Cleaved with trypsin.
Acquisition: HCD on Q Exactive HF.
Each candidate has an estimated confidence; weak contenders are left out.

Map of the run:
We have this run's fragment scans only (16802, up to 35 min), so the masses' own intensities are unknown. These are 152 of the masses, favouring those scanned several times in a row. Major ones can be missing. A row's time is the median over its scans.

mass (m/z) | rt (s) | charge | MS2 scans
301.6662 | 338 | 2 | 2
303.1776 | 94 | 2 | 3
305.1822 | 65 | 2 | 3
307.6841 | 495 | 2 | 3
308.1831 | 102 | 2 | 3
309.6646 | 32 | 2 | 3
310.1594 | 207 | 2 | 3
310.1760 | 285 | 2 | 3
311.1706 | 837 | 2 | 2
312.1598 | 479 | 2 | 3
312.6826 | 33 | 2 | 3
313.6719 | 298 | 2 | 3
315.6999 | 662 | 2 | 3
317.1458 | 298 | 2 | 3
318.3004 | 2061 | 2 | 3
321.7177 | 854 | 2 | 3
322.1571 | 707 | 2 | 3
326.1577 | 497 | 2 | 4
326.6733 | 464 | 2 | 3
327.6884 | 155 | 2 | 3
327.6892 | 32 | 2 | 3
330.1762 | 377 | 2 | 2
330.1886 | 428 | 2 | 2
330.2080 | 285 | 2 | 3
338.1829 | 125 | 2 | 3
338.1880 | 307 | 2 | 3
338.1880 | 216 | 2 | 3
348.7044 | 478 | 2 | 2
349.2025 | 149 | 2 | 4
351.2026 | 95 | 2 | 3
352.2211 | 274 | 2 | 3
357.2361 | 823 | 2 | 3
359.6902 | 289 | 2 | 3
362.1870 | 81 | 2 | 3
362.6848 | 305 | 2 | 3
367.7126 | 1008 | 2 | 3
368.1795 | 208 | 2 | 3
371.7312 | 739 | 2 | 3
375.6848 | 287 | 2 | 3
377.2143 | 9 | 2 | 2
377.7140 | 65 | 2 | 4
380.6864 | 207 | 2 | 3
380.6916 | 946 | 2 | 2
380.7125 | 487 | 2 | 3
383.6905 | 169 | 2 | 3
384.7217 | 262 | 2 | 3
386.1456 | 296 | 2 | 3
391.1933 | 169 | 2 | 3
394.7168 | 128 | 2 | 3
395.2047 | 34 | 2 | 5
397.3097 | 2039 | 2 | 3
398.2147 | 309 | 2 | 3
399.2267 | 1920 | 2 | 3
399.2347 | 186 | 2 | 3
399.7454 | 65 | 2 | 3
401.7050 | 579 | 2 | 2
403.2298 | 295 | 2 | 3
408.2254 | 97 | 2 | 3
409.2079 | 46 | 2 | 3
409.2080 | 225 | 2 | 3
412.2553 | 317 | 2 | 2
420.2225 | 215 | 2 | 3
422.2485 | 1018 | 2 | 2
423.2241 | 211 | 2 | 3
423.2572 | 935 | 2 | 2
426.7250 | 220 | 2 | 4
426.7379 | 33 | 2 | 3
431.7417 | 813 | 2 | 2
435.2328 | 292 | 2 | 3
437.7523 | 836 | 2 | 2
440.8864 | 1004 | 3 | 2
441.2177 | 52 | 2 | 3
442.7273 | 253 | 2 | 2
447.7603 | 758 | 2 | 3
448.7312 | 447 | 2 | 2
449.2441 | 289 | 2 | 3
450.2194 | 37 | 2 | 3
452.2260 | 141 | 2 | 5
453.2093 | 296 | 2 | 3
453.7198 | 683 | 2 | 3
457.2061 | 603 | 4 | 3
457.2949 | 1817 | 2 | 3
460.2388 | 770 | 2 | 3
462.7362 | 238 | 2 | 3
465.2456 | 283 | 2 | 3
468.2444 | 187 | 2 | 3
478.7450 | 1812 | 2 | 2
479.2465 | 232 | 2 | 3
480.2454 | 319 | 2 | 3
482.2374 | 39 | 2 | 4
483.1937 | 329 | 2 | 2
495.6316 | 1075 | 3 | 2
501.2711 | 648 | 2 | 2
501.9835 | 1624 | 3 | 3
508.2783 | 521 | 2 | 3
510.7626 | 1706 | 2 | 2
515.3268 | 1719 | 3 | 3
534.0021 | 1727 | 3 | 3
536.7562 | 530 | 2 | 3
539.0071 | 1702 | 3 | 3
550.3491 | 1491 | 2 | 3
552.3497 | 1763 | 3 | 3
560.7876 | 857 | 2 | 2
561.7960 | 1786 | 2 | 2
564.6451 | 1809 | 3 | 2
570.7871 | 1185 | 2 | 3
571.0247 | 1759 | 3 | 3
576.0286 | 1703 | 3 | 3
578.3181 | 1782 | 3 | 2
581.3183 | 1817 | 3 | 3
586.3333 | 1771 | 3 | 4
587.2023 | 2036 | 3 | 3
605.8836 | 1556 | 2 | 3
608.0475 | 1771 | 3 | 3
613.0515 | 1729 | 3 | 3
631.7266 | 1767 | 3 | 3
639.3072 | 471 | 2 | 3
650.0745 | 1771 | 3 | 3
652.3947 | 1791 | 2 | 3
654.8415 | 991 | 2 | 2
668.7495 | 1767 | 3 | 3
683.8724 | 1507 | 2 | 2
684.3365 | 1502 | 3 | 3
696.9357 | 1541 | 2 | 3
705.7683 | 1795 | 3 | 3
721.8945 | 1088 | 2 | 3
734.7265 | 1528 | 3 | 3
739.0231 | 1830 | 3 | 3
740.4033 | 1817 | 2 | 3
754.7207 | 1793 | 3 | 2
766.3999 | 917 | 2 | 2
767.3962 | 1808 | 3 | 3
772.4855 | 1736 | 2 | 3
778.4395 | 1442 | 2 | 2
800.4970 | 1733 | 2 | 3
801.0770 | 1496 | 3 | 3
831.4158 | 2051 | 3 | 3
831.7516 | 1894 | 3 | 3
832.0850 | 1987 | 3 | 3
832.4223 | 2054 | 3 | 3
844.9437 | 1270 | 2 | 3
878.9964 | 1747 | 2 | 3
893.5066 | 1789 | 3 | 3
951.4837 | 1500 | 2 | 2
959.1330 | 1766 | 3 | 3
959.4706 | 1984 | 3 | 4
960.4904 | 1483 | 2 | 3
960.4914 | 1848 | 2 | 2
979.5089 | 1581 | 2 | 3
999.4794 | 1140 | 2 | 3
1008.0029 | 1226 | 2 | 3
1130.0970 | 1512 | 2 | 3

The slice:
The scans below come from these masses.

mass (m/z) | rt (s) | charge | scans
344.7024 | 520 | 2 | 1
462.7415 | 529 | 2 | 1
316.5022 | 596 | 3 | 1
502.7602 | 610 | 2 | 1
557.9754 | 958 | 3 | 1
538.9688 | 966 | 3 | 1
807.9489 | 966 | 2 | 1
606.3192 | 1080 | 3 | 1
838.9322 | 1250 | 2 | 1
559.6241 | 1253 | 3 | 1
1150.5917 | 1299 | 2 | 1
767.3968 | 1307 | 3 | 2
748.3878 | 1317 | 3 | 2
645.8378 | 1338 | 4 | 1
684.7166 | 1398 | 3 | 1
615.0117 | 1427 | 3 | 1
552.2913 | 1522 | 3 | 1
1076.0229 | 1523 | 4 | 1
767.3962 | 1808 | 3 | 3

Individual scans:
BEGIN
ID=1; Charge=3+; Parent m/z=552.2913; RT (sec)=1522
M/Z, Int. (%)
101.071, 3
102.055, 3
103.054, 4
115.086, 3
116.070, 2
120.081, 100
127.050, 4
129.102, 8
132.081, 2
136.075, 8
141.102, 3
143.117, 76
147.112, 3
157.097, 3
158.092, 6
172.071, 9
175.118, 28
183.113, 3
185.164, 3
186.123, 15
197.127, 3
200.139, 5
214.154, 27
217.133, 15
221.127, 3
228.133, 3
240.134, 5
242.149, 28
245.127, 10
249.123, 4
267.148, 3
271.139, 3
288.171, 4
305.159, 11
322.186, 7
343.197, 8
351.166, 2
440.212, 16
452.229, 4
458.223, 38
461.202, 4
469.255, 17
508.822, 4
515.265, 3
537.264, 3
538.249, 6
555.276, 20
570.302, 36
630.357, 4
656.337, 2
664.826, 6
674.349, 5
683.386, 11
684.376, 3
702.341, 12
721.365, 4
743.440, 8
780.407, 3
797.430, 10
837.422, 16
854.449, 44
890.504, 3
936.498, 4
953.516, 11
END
Proposed sequence: [Carbamidomethyl]-IATDPFVGNLTFFR (75%); else other (25%)
Annotation:
120.081	Imm-F
143.117	a1
854.449	y7
458.223	b4
570.302	y4
175.118	y1
242.149	b2
214.154	a2
555.276	b5
469.255	y3
837.422	y7-17
440.212	b4-18
217.133	int. PF-28
702.341	b6
305.159	y2-17
683.386	y5
953.516	y8
245.127	int. PF
797.430	y6
172.071	int. GN
129.102	int. VG-28
343.197	b3
322.186	y2
158.092	y1-17
200.139	int. NL-28
674.349	a6
249.123	int. TF
936.498	y8-17
461.202	int. TDPF
452.229	y3-17
271.139	int. VGN
221.127	int. TF-28
157.097	int. VG
537.264	b5-18
228.133	int. NL
780.407	y6-17

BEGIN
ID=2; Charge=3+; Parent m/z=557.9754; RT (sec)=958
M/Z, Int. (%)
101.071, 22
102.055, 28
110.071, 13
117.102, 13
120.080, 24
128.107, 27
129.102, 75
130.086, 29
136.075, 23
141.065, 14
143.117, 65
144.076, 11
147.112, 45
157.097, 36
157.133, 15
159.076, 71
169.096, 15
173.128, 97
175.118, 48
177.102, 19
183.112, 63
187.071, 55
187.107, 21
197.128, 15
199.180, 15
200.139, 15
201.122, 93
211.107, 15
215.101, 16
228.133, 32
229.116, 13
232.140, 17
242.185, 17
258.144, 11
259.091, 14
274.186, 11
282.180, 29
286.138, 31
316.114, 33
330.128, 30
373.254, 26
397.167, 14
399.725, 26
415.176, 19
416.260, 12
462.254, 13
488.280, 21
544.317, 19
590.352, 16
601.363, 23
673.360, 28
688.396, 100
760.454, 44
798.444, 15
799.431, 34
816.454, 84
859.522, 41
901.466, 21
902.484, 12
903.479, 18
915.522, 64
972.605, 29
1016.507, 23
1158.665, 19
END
Proposed sequence: VGEEVE[Carbamidomethyl]IVGIKDTVK (85%); else other (15%)
Annotation:
129.102	a2
147.112	y1
760.454	y7
859.522	y8
157.097	b2
316.114	int. GEE
286.138	b3
972.605	y9
130.086	y1-17
102.055	Imm-E
415.176	b4
1158.665	y10
590.352	y5
397.167	b4-18
462.254	y4
258.144	a3

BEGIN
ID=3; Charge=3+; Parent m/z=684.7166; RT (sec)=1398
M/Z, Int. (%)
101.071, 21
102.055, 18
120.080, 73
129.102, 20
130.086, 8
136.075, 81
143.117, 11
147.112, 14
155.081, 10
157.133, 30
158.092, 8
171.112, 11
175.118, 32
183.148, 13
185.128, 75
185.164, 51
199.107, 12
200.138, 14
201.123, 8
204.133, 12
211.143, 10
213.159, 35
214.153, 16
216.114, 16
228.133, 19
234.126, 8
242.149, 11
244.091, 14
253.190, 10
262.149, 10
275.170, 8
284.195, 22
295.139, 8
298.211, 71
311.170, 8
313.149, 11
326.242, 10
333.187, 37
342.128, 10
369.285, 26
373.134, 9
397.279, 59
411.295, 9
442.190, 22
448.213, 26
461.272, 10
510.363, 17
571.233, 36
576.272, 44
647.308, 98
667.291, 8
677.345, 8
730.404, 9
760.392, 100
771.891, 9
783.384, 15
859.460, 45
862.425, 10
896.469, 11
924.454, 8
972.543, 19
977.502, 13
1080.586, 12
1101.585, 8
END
Proposed sequence: LALVIPTNEELVIAQDASR (99%)
Annotation:
760.392	y7
647.308	y6
185.128	b2
298.211	b3
397.279	b4
185.164	int. LV-28
859.460	y8
576.272	y5
333.187	y3
571.233	int. PTNEE
213.159	int. LV
175.118	y1
157.133	a2
369.285	a4
448.213	y4
442.190	int. PTNE
284.195	int. ALV
101.071	Imm-Q
972.543	y9
102.055	Imm-E
510.363	b5
244.091	int. NE
183.148	int. IP-28
199.107	int. PT
1080.586	b10
171.112	int. PT-28
313.149	int. PTN
326.242	int. LVI
211.143	int. IP
262.149	y2
771.891	y14(2+)
373.134	int. NEE
295.139	int. PTN-18
158.092	y1-17
1101.585	y10

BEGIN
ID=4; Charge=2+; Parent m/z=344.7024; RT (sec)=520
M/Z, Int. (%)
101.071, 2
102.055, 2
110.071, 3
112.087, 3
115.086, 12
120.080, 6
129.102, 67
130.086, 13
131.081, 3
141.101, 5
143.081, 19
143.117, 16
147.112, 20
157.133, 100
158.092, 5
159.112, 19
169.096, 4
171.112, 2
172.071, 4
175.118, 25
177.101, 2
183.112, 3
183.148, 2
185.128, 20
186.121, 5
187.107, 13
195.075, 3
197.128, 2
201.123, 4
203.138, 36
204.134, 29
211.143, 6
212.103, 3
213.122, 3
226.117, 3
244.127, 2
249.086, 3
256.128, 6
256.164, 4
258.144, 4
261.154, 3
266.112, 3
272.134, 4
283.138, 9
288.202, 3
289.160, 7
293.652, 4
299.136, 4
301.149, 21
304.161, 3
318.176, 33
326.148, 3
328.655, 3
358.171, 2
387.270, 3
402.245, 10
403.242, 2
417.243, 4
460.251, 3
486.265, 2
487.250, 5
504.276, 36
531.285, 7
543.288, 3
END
Proposed sequence: AISVNGK (85%); else other (15%)
Annotation:
157.133	a2
129.102	y1-18
504.276	y5
318.176	y3
204.134	y2
301.149	y3-17
185.128	b2
147.112	y1
130.086	y1-17
187.107	y2-17
186.121	y2-18
487.250	y5-17
172.071	int. NG
201.123	int. IS
417.243	y4
183.112	int. IS-18
244.127	y5-17(2+)
358.171	int. SVNG
486.265	y5-18

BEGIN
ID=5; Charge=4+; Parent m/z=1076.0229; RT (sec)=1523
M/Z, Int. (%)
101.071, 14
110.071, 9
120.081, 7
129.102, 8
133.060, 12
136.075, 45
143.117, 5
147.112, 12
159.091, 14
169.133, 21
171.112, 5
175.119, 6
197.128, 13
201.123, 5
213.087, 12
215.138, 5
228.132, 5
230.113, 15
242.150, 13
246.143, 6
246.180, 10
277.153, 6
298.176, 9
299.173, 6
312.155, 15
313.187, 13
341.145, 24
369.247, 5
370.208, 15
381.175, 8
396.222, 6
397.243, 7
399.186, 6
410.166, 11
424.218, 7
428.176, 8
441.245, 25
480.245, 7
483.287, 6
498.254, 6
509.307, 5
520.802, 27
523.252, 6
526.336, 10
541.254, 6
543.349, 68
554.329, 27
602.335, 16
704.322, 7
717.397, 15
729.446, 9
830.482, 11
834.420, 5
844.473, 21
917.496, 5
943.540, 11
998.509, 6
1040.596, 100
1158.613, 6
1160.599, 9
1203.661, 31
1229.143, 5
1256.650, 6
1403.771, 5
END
Proposed sequence: AGIQAIYLSGWQVAADNNSAESM[Oxidation]YPDQSLYPVDSVPTVVK selected as M+1 (80%); else other (20%)
Annotation:
1040.596	y10
543.349	y5
136.075	Imm-Y
1203.661	y11
520.802	y10(2+)
554.329	b6
441.245	b5
341.145	int. PDQ
169.133	int. PV-28
844.473	y8
602.335	y11(2+)
370.208	b4
717.397	b7
312.155	int. PVD
159.091	Imm-W
101.071	a2
313.187	int. IQA
242.150	b3
197.128	int. PV
147.112	y1
213.087	int. PD
830.482	b8
943.540	y9
246.180	y2
526.336	a6
1160.599	b11
298.176	int. VPT
729.446	y7
129.102	y1-18
428.176	int. PDQS
397.243	int. VPTV
704.322	int. PDQSLY
424.218	b5-17
299.173	int. GIQ
277.153	int. IY
498.254	int. PVDSV
399.186	int. PVDS
215.138	y4-17(2+)
171.112	int. GI
1403.771	y13
143.117	int. GI-28
228.132	int. QV
917.496	b9
201.123	int. LS

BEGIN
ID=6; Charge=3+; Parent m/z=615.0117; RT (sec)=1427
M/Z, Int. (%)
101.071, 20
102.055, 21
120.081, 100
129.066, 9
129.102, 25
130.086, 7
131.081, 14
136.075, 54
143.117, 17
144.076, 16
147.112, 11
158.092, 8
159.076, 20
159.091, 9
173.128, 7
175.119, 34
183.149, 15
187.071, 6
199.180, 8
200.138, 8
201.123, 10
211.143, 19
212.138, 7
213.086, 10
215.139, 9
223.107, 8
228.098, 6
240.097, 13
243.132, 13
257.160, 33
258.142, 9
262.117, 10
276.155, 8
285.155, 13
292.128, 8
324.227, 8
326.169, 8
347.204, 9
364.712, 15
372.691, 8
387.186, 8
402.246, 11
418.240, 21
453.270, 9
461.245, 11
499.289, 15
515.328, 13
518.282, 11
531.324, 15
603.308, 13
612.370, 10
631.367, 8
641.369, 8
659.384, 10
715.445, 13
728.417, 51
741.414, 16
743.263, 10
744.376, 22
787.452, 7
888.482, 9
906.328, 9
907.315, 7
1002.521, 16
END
Proposed sequence: KGDVVIEFNLPLLEEK (99%)
Annotation:
120.081	Imm-F
728.417	y6
129.102	y1-18
102.055	Imm-E
1002.521	b9
741.414	b7
499.289	b5
364.712	y6(2+)
147.112	y1
518.282	y4
612.370	b6
453.270	int. PLLE
888.482	b8
258.142	y2-18
631.367	y5
276.155	y2
324.227	int. LPL
387.186	y3-18
130.086	y1-17

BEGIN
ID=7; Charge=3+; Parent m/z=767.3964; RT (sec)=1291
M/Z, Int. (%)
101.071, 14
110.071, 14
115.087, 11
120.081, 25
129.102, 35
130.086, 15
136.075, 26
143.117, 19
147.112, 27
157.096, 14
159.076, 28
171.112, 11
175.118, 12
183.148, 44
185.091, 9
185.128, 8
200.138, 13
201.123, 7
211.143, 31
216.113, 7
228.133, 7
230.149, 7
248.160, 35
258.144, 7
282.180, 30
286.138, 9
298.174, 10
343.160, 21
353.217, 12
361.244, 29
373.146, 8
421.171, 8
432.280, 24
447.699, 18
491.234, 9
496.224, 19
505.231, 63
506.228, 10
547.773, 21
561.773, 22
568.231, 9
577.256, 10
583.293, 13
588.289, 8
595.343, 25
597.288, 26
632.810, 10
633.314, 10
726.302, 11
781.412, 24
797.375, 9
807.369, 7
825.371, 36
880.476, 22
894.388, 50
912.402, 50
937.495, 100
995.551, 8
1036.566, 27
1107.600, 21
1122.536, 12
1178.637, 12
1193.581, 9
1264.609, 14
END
Proposed sequence: LSDHDTGVSPLAAVGVE[Carbamidomethyl]YALTK (90%)
Annotation:
937.495	y8
505.231	b10(2+)
894.388	b9-18
912.402	b9
183.148	int. PL-28
825.371	b8
248.160	y2
129.102	y1-18
211.143	int. PL
282.180	int. PLA
361.244	y3
159.076	int. TG
1036.566	y9
147.112	y1
136.075	Imm-Y
597.288	b12(2+)
595.343	y5
432.280	y4
781.412	y6
880.476	y7
561.773	b11(2+)
1107.600	y10
343.160	int. GVE[Carbamidomethyl]
496.224	b10-18(2+)
143.117	int. AV-28
447.699	b9-18(2+)
130.086	y1-17
157.096	int. GV
110.071	Imm-H
1264.609	b13
1178.637	y11
1122.536	b11
353.217	int. PLAA
171.112	int. AV
726.302	b7
633.314	b13(2+) 13C
632.810	b13(2+)
298.174	y5(2+)
185.091	int. SP
568.231	b5
1193.581	b12
286.138	int. VE[Carbamidomethyl]
797.375	a8
588.289	b12-18(2+)
185.128	int. LA
421.171	int. E[Carbamidomethyl]YA
258.144	int. TGV
201.123	b2
228.133	int. AVG
230.149	y2-18

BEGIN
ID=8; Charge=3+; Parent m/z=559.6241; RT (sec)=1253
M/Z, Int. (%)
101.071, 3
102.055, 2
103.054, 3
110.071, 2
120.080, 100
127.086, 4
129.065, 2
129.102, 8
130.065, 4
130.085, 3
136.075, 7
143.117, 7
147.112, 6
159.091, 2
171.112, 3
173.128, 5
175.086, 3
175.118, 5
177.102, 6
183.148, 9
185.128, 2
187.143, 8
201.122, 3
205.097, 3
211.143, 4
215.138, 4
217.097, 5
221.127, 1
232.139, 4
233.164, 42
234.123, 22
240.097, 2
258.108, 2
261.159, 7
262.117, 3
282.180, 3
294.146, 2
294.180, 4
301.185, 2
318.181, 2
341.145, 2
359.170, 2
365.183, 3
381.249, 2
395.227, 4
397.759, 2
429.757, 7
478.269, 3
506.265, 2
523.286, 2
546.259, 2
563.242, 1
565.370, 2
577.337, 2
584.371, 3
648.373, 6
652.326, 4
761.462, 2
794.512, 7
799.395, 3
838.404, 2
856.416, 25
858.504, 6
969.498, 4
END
Proposed sequence: TLVAVLENYQQADGR (60%); else other (40%)
Annotation:
187.143	a2
136.075	Imm-Y
175.118	y1
215.138	b2
232.139	y2
101.071	Imm-Q
102.055	Imm-E
546.259	y5

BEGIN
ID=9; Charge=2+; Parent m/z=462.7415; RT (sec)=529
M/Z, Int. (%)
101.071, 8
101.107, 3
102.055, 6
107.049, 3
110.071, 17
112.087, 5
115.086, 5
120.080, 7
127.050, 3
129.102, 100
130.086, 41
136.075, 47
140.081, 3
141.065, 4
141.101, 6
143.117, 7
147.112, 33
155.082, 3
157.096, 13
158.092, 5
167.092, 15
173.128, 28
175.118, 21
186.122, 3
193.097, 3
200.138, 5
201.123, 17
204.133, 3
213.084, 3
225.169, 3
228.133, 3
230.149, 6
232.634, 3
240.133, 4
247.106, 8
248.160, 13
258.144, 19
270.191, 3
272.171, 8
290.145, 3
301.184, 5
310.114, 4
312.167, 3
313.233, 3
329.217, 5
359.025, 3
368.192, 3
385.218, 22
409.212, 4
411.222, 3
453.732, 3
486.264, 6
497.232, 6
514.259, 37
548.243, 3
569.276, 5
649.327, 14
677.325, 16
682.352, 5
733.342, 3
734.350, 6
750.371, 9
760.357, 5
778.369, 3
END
Proposed sequence: RLDEYTK (98%)
Annotation:
129.102	y1-18
136.075	Imm-Y
130.086	y1-17
514.259	b4
147.112	y1
385.218	b3
677.325	b5
649.327	a5
248.160	y2
750.371	a6
497.232	b4-17
486.264	a4
102.055	Imm-E
230.149	y2-18
760.357	b6-18
112.087	Imm-R-17
368.192	b3-17
778.369	b6
411.222	y3
270.191	b2
453.732	p-18(2+)
101.107	Imm-K

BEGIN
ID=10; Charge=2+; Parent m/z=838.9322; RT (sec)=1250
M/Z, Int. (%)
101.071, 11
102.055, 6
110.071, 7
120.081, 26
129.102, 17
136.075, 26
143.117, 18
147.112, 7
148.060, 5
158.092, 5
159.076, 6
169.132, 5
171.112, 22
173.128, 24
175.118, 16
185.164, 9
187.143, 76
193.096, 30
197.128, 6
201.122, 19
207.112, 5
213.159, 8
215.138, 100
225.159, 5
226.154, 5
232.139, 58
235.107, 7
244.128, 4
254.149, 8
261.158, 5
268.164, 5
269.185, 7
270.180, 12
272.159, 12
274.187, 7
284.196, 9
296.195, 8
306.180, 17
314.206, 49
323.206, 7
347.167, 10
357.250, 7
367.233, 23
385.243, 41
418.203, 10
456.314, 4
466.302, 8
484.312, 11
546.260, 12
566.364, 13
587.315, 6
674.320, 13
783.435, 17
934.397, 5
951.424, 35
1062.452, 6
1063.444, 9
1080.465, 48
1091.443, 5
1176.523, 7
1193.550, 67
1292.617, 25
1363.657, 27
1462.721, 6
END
Proposed sequence: TLVAVLENYQQADGR (99%)
Annotation:
215.138	b2
187.143	a2
1193.550	y10
232.139	y2
314.206	b3
1080.465	y9
385.243	b4
951.424	y8
1363.657	y12
136.075	Imm-Y
1292.617	y11
367.233	b4-18
171.112	int. VA
143.117	int. VA-28
175.118	y1
674.320	y6
546.260	y5
270.180	int. VAV
484.312	b5
101.071	Imm-Q
418.203	y4
347.167	y3
185.164	int. LV-28
1063.444	y9-17
284.196	int. LVA
213.159	int. LV
466.302	b5-18
296.195	b3-18
357.250	a4
1176.523	y10-17
102.055	Imm-E
1462.721	y13
197.128	b2-18
1062.452	y9-18
934.397	y8-17
158.092	y1-17
456.314	a5

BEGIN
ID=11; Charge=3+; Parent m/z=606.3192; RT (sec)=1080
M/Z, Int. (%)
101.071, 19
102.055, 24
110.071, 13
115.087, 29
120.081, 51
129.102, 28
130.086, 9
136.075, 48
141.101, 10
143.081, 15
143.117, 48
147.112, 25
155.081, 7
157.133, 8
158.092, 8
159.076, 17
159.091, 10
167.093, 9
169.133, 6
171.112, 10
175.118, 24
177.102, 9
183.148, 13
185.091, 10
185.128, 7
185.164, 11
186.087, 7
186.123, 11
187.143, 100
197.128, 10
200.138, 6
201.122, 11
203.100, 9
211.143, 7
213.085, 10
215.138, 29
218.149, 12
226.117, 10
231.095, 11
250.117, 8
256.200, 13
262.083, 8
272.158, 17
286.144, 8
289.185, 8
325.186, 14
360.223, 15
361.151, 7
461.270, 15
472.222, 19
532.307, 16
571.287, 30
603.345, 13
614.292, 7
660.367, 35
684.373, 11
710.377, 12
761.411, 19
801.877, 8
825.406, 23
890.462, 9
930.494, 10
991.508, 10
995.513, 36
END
Proposed sequence: AAPLNM[Oxidation]VITETGAATAAAK (99%)
Annotation:
660.367	y8
571.287	int. PLNM[Oxidation]V
115.087	a2
129.102	y1-18
147.112	y1
102.055	Imm-E
472.222	int. PLNM[Oxidation]
761.411	y9
272.158	y3-17
532.307	y6
143.081	b2
461.270	y5
360.223	y4
325.186	int. PLN
603.345	y7
218.149	y2
684.373	int. PLNM[Oxidation]VI
201.122	y2-17
991.508	y11
890.462	y10
130.086	y1-17
289.185	y3
361.151	int. NM[Oxidation]V
614.292	b6
200.138	y2-18

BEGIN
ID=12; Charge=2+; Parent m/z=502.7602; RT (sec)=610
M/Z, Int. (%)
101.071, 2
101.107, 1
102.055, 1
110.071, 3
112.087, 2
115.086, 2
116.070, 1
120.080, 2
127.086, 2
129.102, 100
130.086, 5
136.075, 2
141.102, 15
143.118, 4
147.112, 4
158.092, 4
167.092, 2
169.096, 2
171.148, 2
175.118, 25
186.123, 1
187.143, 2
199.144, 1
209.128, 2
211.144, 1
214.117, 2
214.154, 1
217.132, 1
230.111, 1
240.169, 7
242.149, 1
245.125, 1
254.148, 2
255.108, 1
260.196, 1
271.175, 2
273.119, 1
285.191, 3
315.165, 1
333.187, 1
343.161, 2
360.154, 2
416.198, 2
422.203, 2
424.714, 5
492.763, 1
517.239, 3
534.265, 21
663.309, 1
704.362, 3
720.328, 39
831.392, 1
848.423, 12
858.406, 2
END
Proposed sequence: [Carbamidomethyl]-VKGEPFDR (85%); else other (15%)
Annotation:
129.102	a1
720.328	y6
175.118	y1
534.265	y4
848.423	y7
424.714	y7(2+)
158.092	y1-17
285.191	b2
517.239	y4-17
360.154	int. PFD
416.198	y7-17(2+)
112.087	Imm-R-17
120.080	Imm-F
663.309	y5
217.132	int. PF-28
315.165	int. KGE
245.125	int. PF
273.119	y2-17
186.123	int. KG
101.107	Imm-K
102.055	Imm-E
831.392	y7-17

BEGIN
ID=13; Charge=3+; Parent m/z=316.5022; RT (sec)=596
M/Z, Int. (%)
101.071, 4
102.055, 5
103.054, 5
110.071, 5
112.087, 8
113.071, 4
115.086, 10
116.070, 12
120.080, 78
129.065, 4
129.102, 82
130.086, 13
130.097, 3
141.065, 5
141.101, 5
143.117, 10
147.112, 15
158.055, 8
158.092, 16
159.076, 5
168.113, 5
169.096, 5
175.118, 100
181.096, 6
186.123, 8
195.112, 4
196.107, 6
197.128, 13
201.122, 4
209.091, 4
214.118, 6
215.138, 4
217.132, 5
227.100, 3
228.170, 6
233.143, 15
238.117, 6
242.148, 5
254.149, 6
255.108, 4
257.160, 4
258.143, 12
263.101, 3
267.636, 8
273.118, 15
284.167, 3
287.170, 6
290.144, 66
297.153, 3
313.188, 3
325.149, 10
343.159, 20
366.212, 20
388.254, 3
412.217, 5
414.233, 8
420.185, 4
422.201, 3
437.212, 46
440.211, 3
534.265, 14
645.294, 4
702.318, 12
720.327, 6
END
Relative to scan 12, the neutral mass is about 57.02 Da lighter. Shared peaks include scan 12's y1, y4 and y6. Moved by the same mass: that scan's b2 to 228.170.
Proposed sequence: VKGEPFDR (98%)
Annotation:
175.118	y1
120.080	Imm-F
290.144	y2
437.212	y3
158.092	y1-17
273.118	y2-17
534.265	y4
702.318	y6-18
267.636	y4(2+)
186.123	int. KG
414.233	b4
112.087	Imm-R-17
720.327	y6
228.170	b2
102.055	Imm-E
412.217	int. KGEP
645.294	y5-18
209.091	int. EP-18
420.185	y3-17
263.101	int. FD
227.100	int. EP

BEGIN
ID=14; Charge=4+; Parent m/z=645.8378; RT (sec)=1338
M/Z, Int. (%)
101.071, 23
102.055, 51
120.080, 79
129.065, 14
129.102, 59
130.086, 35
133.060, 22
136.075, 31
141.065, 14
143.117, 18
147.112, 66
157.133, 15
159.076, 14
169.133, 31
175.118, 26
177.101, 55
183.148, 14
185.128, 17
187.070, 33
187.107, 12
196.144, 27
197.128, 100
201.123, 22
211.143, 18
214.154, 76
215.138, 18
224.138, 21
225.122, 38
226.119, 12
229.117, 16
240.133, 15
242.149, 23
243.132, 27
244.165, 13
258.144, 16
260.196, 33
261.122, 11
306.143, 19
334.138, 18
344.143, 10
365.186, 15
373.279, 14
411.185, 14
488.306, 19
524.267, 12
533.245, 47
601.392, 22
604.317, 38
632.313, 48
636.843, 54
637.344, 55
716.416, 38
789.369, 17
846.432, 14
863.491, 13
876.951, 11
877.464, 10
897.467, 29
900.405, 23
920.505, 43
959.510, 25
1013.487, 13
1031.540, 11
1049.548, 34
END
Proposed sequence: DRFNVPVADADIEKLPYITFEK (90%)
Annotation:
120.080	Imm-F
147.112	y1
129.102	y1-18
102.055	Imm-E
632.313	b5
533.245	b4
604.317	a5
130.086	y1-17
136.075	Imm-Y
897.467	y7
258.144	y2-18
365.186	b6(2+)
524.267	y4
876.951	y15(2+)

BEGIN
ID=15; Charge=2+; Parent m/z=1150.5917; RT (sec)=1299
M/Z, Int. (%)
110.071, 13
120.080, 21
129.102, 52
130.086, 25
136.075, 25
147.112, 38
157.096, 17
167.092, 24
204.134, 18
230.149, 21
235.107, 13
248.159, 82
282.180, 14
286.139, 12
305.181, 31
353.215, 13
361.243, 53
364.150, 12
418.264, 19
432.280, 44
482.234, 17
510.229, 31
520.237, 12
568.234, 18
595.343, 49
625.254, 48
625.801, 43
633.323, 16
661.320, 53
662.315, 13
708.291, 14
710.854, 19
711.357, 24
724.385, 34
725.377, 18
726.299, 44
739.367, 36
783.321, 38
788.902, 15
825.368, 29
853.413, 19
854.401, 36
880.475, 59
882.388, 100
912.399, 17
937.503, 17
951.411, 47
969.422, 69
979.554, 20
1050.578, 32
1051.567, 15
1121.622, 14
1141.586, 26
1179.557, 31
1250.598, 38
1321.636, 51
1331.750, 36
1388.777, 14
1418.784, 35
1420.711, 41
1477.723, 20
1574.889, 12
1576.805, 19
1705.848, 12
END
Same neutral mass as scan 7, at another charge and at about the same time. A modification may sit on another residue here, which would move the fragments between the two sites. Shared peaks include that scan's y1, y2, y3, y4 and y5.
Proposed sequence: LSDH[Carbamidomethyl]DTGVSPLAAVGVEYALTK (55%); else [Carbamidomethyl]-LSDHDTGVSPLAAVGVEYALTK (15%); else other (30%)
The fragments leave the site open.
Annotation for the first candidate:
882.388	b8
248.159	y2
969.422	b9
880.475	y8
361.243	y3
661.320	b13(2+)
129.102	y1-18
1321.636	b13
595.343	y5
625.254	b5
951.411	b9-18
726.299	b6
432.280	y4
625.801	b12(2+)
1420.711	b14
147.112	y1
1250.598	b12
783.321	b7
854.401	a8
1331.750	y13
739.367	b15(2+)
1418.784	y14
724.385	y6
1050.578	y10
1179.557	b11
510.229	b4
1141.586	p-18(2+)
130.086	y1-17
136.075	Imm-Y
711.357	b14(2+) 13C
230.149	y2-18
1477.723	b15
710.854	b14(2+)
853.413	b17(2+)
482.234	a4
157.096	int. GV
788.902	b16(2+)
708.291	b6-18
282.180	int. PLA
1121.622	y11
353.215	int. PLAA
110.071	Imm-H
235.107	int. YA
364.150	int. EYA
286.139	int. GVE

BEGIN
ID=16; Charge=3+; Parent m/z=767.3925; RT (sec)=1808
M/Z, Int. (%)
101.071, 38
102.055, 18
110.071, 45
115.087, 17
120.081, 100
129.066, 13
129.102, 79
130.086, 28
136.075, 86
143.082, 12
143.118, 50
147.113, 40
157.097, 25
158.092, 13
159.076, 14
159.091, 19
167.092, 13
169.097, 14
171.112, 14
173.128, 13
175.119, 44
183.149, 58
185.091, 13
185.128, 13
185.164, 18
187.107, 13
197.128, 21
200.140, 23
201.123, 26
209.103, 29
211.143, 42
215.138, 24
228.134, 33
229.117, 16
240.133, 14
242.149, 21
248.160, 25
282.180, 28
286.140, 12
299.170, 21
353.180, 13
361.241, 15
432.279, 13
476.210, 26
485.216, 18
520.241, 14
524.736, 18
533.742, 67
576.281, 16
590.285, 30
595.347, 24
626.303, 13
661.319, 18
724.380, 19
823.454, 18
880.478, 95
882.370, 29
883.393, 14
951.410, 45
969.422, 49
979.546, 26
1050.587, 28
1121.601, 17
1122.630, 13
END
Proposed sequence: [Carbamidomethyl]-LSDHDTGVSPLAAVGVEYALTK (40%); else LSDH[Carbamidomethyl]DTGVSPLAAVGVEYALTK (25%); else other (35%)
The fragments leave the site open.
Annotation for the first candidate:
880.478	y8
136.075	Imm-Y
129.102	y1-18
533.742	b10(2+)
183.149	int. PL-28
143.118	a1
969.422	b9
951.410	b9-18
110.071	Imm-H
211.143	int. PL
147.113	y1
228.134	int. AVG
590.285	b11(2+)
282.180	int. PLA
1050.587	y10
130.086	y1-17
476.210	b9-18(2+)
201.123	int. VE-28
979.546	y9
157.097	int. GV
248.160	y2
215.138	int. LT
595.347	y5
197.128	int. LT-18
299.170	int. AAVG
242.149	int. AAV
724.380	y6
823.454	y7
485.216	b9(2+)
661.319	b13(2+)
102.055	Imm-E
524.736	b10-18(2+)
1121.601	y11
115.087	int. AA-28
229.117	int. VE
361.241	y3
171.112	b1
169.097	int. VS-18
159.076	int. TG
240.133	b2-18
432.279	y4
185.128	int. LA
187.107	int. VS
185.091	int. SP
286.140	int. GVE
143.082	int. AA

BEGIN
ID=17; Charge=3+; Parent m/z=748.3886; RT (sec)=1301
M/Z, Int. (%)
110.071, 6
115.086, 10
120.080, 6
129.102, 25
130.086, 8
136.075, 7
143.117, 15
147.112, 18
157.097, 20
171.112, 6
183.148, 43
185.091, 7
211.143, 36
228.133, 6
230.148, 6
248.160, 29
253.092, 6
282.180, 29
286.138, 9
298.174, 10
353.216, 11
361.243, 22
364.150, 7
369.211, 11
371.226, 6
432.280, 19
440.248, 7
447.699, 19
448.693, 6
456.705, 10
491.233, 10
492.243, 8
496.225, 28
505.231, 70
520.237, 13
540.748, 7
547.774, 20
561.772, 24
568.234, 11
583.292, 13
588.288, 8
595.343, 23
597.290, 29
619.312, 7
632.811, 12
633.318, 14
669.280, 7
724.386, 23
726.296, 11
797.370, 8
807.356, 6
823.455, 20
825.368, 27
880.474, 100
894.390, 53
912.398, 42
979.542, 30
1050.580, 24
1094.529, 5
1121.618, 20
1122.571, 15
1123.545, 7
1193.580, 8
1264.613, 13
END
Relative to scan 7, this peptide measures about 57.02 Da lighter. The peaks in common include scan 7's b13, b13(2+), y1, y2, y3, y4, y5 and y5(2+). Shifted by that mass: scan 7's y6 to 724.386, y7 to 823.455, y8 to 880.474, y9 to 979.542, y10 to 1050.580.
Proposed sequence: LSDHDTGVSPLAAVGVEYALTK (99%)
Annotation:
880.474	y8
505.231	b10(2+)
894.390	b9-18
183.148	int. PL-28
912.398	b9
211.143	int. PL
979.542	y9
248.160	y2
282.180	int. PLA
597.290	b12(2+)
496.225	b10-18(2+)
825.368	b8
129.102	y1-18
561.772	b11(2+)
1050.580	y10
595.343	y5
724.386	y6
361.243	y3
157.097	int. GV
823.455	y7
1121.618	y11
432.280	y4
447.699	b9-18(2+)
147.112	y1
143.117	int. AV-28
633.318	b13(2+) 13C
1264.613	b13
632.811	b13(2+)
568.234	b5
353.216	int. PLAA
726.296	b7
369.211	int. SPLA
298.174	y5(2+)
456.705	b9(2+)
286.138	int. GVE
1193.580	b12
130.086	y1-17
797.370	a8
588.288	b12-18(2+)
136.075	Imm-Y
185.091	int. SP
364.150	int. EYA
669.280	b6
253.092	int. DH
110.071	Imm-H
230.148	y2-18
228.133	int. AVG
171.112	int. AV
807.356	b8-18

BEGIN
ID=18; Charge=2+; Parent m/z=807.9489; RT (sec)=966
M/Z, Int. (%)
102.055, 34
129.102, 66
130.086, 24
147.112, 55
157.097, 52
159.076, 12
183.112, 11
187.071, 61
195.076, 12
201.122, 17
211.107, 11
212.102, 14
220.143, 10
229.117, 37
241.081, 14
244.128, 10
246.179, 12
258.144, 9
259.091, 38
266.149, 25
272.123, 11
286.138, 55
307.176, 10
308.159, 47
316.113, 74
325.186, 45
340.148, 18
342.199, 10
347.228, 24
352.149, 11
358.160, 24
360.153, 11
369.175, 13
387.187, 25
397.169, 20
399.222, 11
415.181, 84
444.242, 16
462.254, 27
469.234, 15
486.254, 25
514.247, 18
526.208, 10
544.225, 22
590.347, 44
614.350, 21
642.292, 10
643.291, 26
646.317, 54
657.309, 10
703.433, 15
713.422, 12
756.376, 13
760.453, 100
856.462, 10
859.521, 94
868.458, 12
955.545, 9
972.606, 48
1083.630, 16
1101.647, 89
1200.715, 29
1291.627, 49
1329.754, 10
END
Relative to scan 2, this peptide measures about 57.02 Da lighter. The peaks in common include that scan's b3, b4, y1, y4, y5, y7, y8 and y9. Moved by the same mass: that scan's y10 to 1101.647.
Proposed sequence: VGEEVEIVGIKDTVK (99%)
Annotation:
760.453	y7
859.521	y8
1101.647	y10
415.181	b4
316.113	int. GEE
129.102	a2
187.071	int. GE
147.112	y1
286.138	b3
157.097	b2
972.606	y9
590.347	y5
259.091	int. EE
229.117	int. EV
102.055	Imm-E
1200.715	y11
462.254	y4
643.291	b6
486.254	a5
387.187	a4
358.160	int. EEV
130.086	y1-17
347.228	y3
397.169	b4-18
340.148	int. EEV-18
514.247	b5
201.122	int. TV
1083.630	y10-18
444.242	y4-18
703.433	y6
241.081	int. EE-18
756.376	b7
159.076	int. GE-28
246.179	y2
399.222	int. EIVG
211.107	int. EV-18
183.112	int. TV-18
342.199	int. VEI
1329.754	y12
244.128	int. KD
258.144	a3

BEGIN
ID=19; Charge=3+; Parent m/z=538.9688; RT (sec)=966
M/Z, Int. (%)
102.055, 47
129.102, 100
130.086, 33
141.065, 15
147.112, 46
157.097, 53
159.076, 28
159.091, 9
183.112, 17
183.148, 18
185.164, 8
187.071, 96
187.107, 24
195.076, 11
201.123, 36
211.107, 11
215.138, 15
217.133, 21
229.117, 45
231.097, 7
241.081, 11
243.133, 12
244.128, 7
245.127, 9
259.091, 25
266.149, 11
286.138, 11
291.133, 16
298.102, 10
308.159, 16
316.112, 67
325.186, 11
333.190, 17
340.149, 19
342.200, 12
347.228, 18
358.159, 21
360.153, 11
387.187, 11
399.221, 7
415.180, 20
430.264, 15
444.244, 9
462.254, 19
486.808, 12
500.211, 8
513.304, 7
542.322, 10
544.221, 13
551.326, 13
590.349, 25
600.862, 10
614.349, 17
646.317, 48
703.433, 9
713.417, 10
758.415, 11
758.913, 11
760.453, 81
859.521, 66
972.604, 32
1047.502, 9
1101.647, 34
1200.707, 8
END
Same neutral mass as scan 18, in a different charge state and at about the same time. Recurring here: scan 18's y4, y5, y6, y7, y8, y9, y10 and y11.
Proposed sequence: VGEEVEIVGIKDTVK (99%)
Annotation:
129.102	a2
187.071	int. GE
760.453	y7
316.112	int. GEE
859.521	y8
157.097	b2
102.055	Imm-E
147.112	y1
229.117	int. EV
201.123	int. TV
1101.647	y10
130.086	y1-17
972.604	y9
159.076	int. GE-28
590.349	y5
259.091	int. EE
358.159	int. EEV
415.180	b4
462.254	y4
340.149	int. EEV-18
347.228	y3
183.112	int. TV-18
215.138	int. EI-28
430.264	y8(2+)
551.326	y10(2+)
486.808	y9(2+)
243.133	int. EI
342.200	int. VEI
241.081	int. EE-18
758.913	y14(2+) 13C
211.107	int. EV-18
286.138	b3
387.187	a4
758.415	y14(2+)
298.102	int. GEE-18
542.322	y10-18(2+)
600.862	y11(2+)
444.244	y4-18
703.433	y6
1200.707	y11
244.128	int. KD
231.097	int. EE-28
399.221	int. EIVG

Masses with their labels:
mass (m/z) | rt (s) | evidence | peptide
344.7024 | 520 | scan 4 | AISVNGK
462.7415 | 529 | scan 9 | RLDEYTK
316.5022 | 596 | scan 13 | VKGEPFDR
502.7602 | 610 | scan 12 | [Carbamidomethyl]-VKGEPFDR
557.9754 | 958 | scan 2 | VGEEVE[Carbamidomethyl]IVGIKDTVK
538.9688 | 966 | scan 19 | VGEEVEIVGIKDTVK
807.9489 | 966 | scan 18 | VGEEVEIVGIKDTVK
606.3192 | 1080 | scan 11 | AAPLNM[Oxidation]VITETGAATAAAK
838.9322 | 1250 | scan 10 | TLVAVLENYQQADGR
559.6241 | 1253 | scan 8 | TLVAVLENYQQADGR (uncertain)
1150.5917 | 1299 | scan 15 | LSDH[Carbamidomethyl]DTGVSPLAAVGVEYALTK (uncertain)
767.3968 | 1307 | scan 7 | LSDHDTGVSPLAAVGVE[Carbamidomethyl]YALTK
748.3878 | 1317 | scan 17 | LSDHDTGVSPLAAVGVEYALTK
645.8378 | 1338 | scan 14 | DRFNVPVADADIEKLPYITFEK
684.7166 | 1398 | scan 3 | LALVIPTNEELVIAQDASR
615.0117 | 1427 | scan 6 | KGDVVIEFNLPLLEEK
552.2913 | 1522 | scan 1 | [Carbamidomethyl]-IATDPFVGNLTFFR (uncertain)
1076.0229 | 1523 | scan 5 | AGIQAIYLSGWQVAADNNSAESM[Oxidation]YPDQSLYPVDSVPTVVK selected as M+1 (uncertain)
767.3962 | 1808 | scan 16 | [Carbamidomethyl]-LSDHDTGVSPLAAVGVEYALTK (only a guess)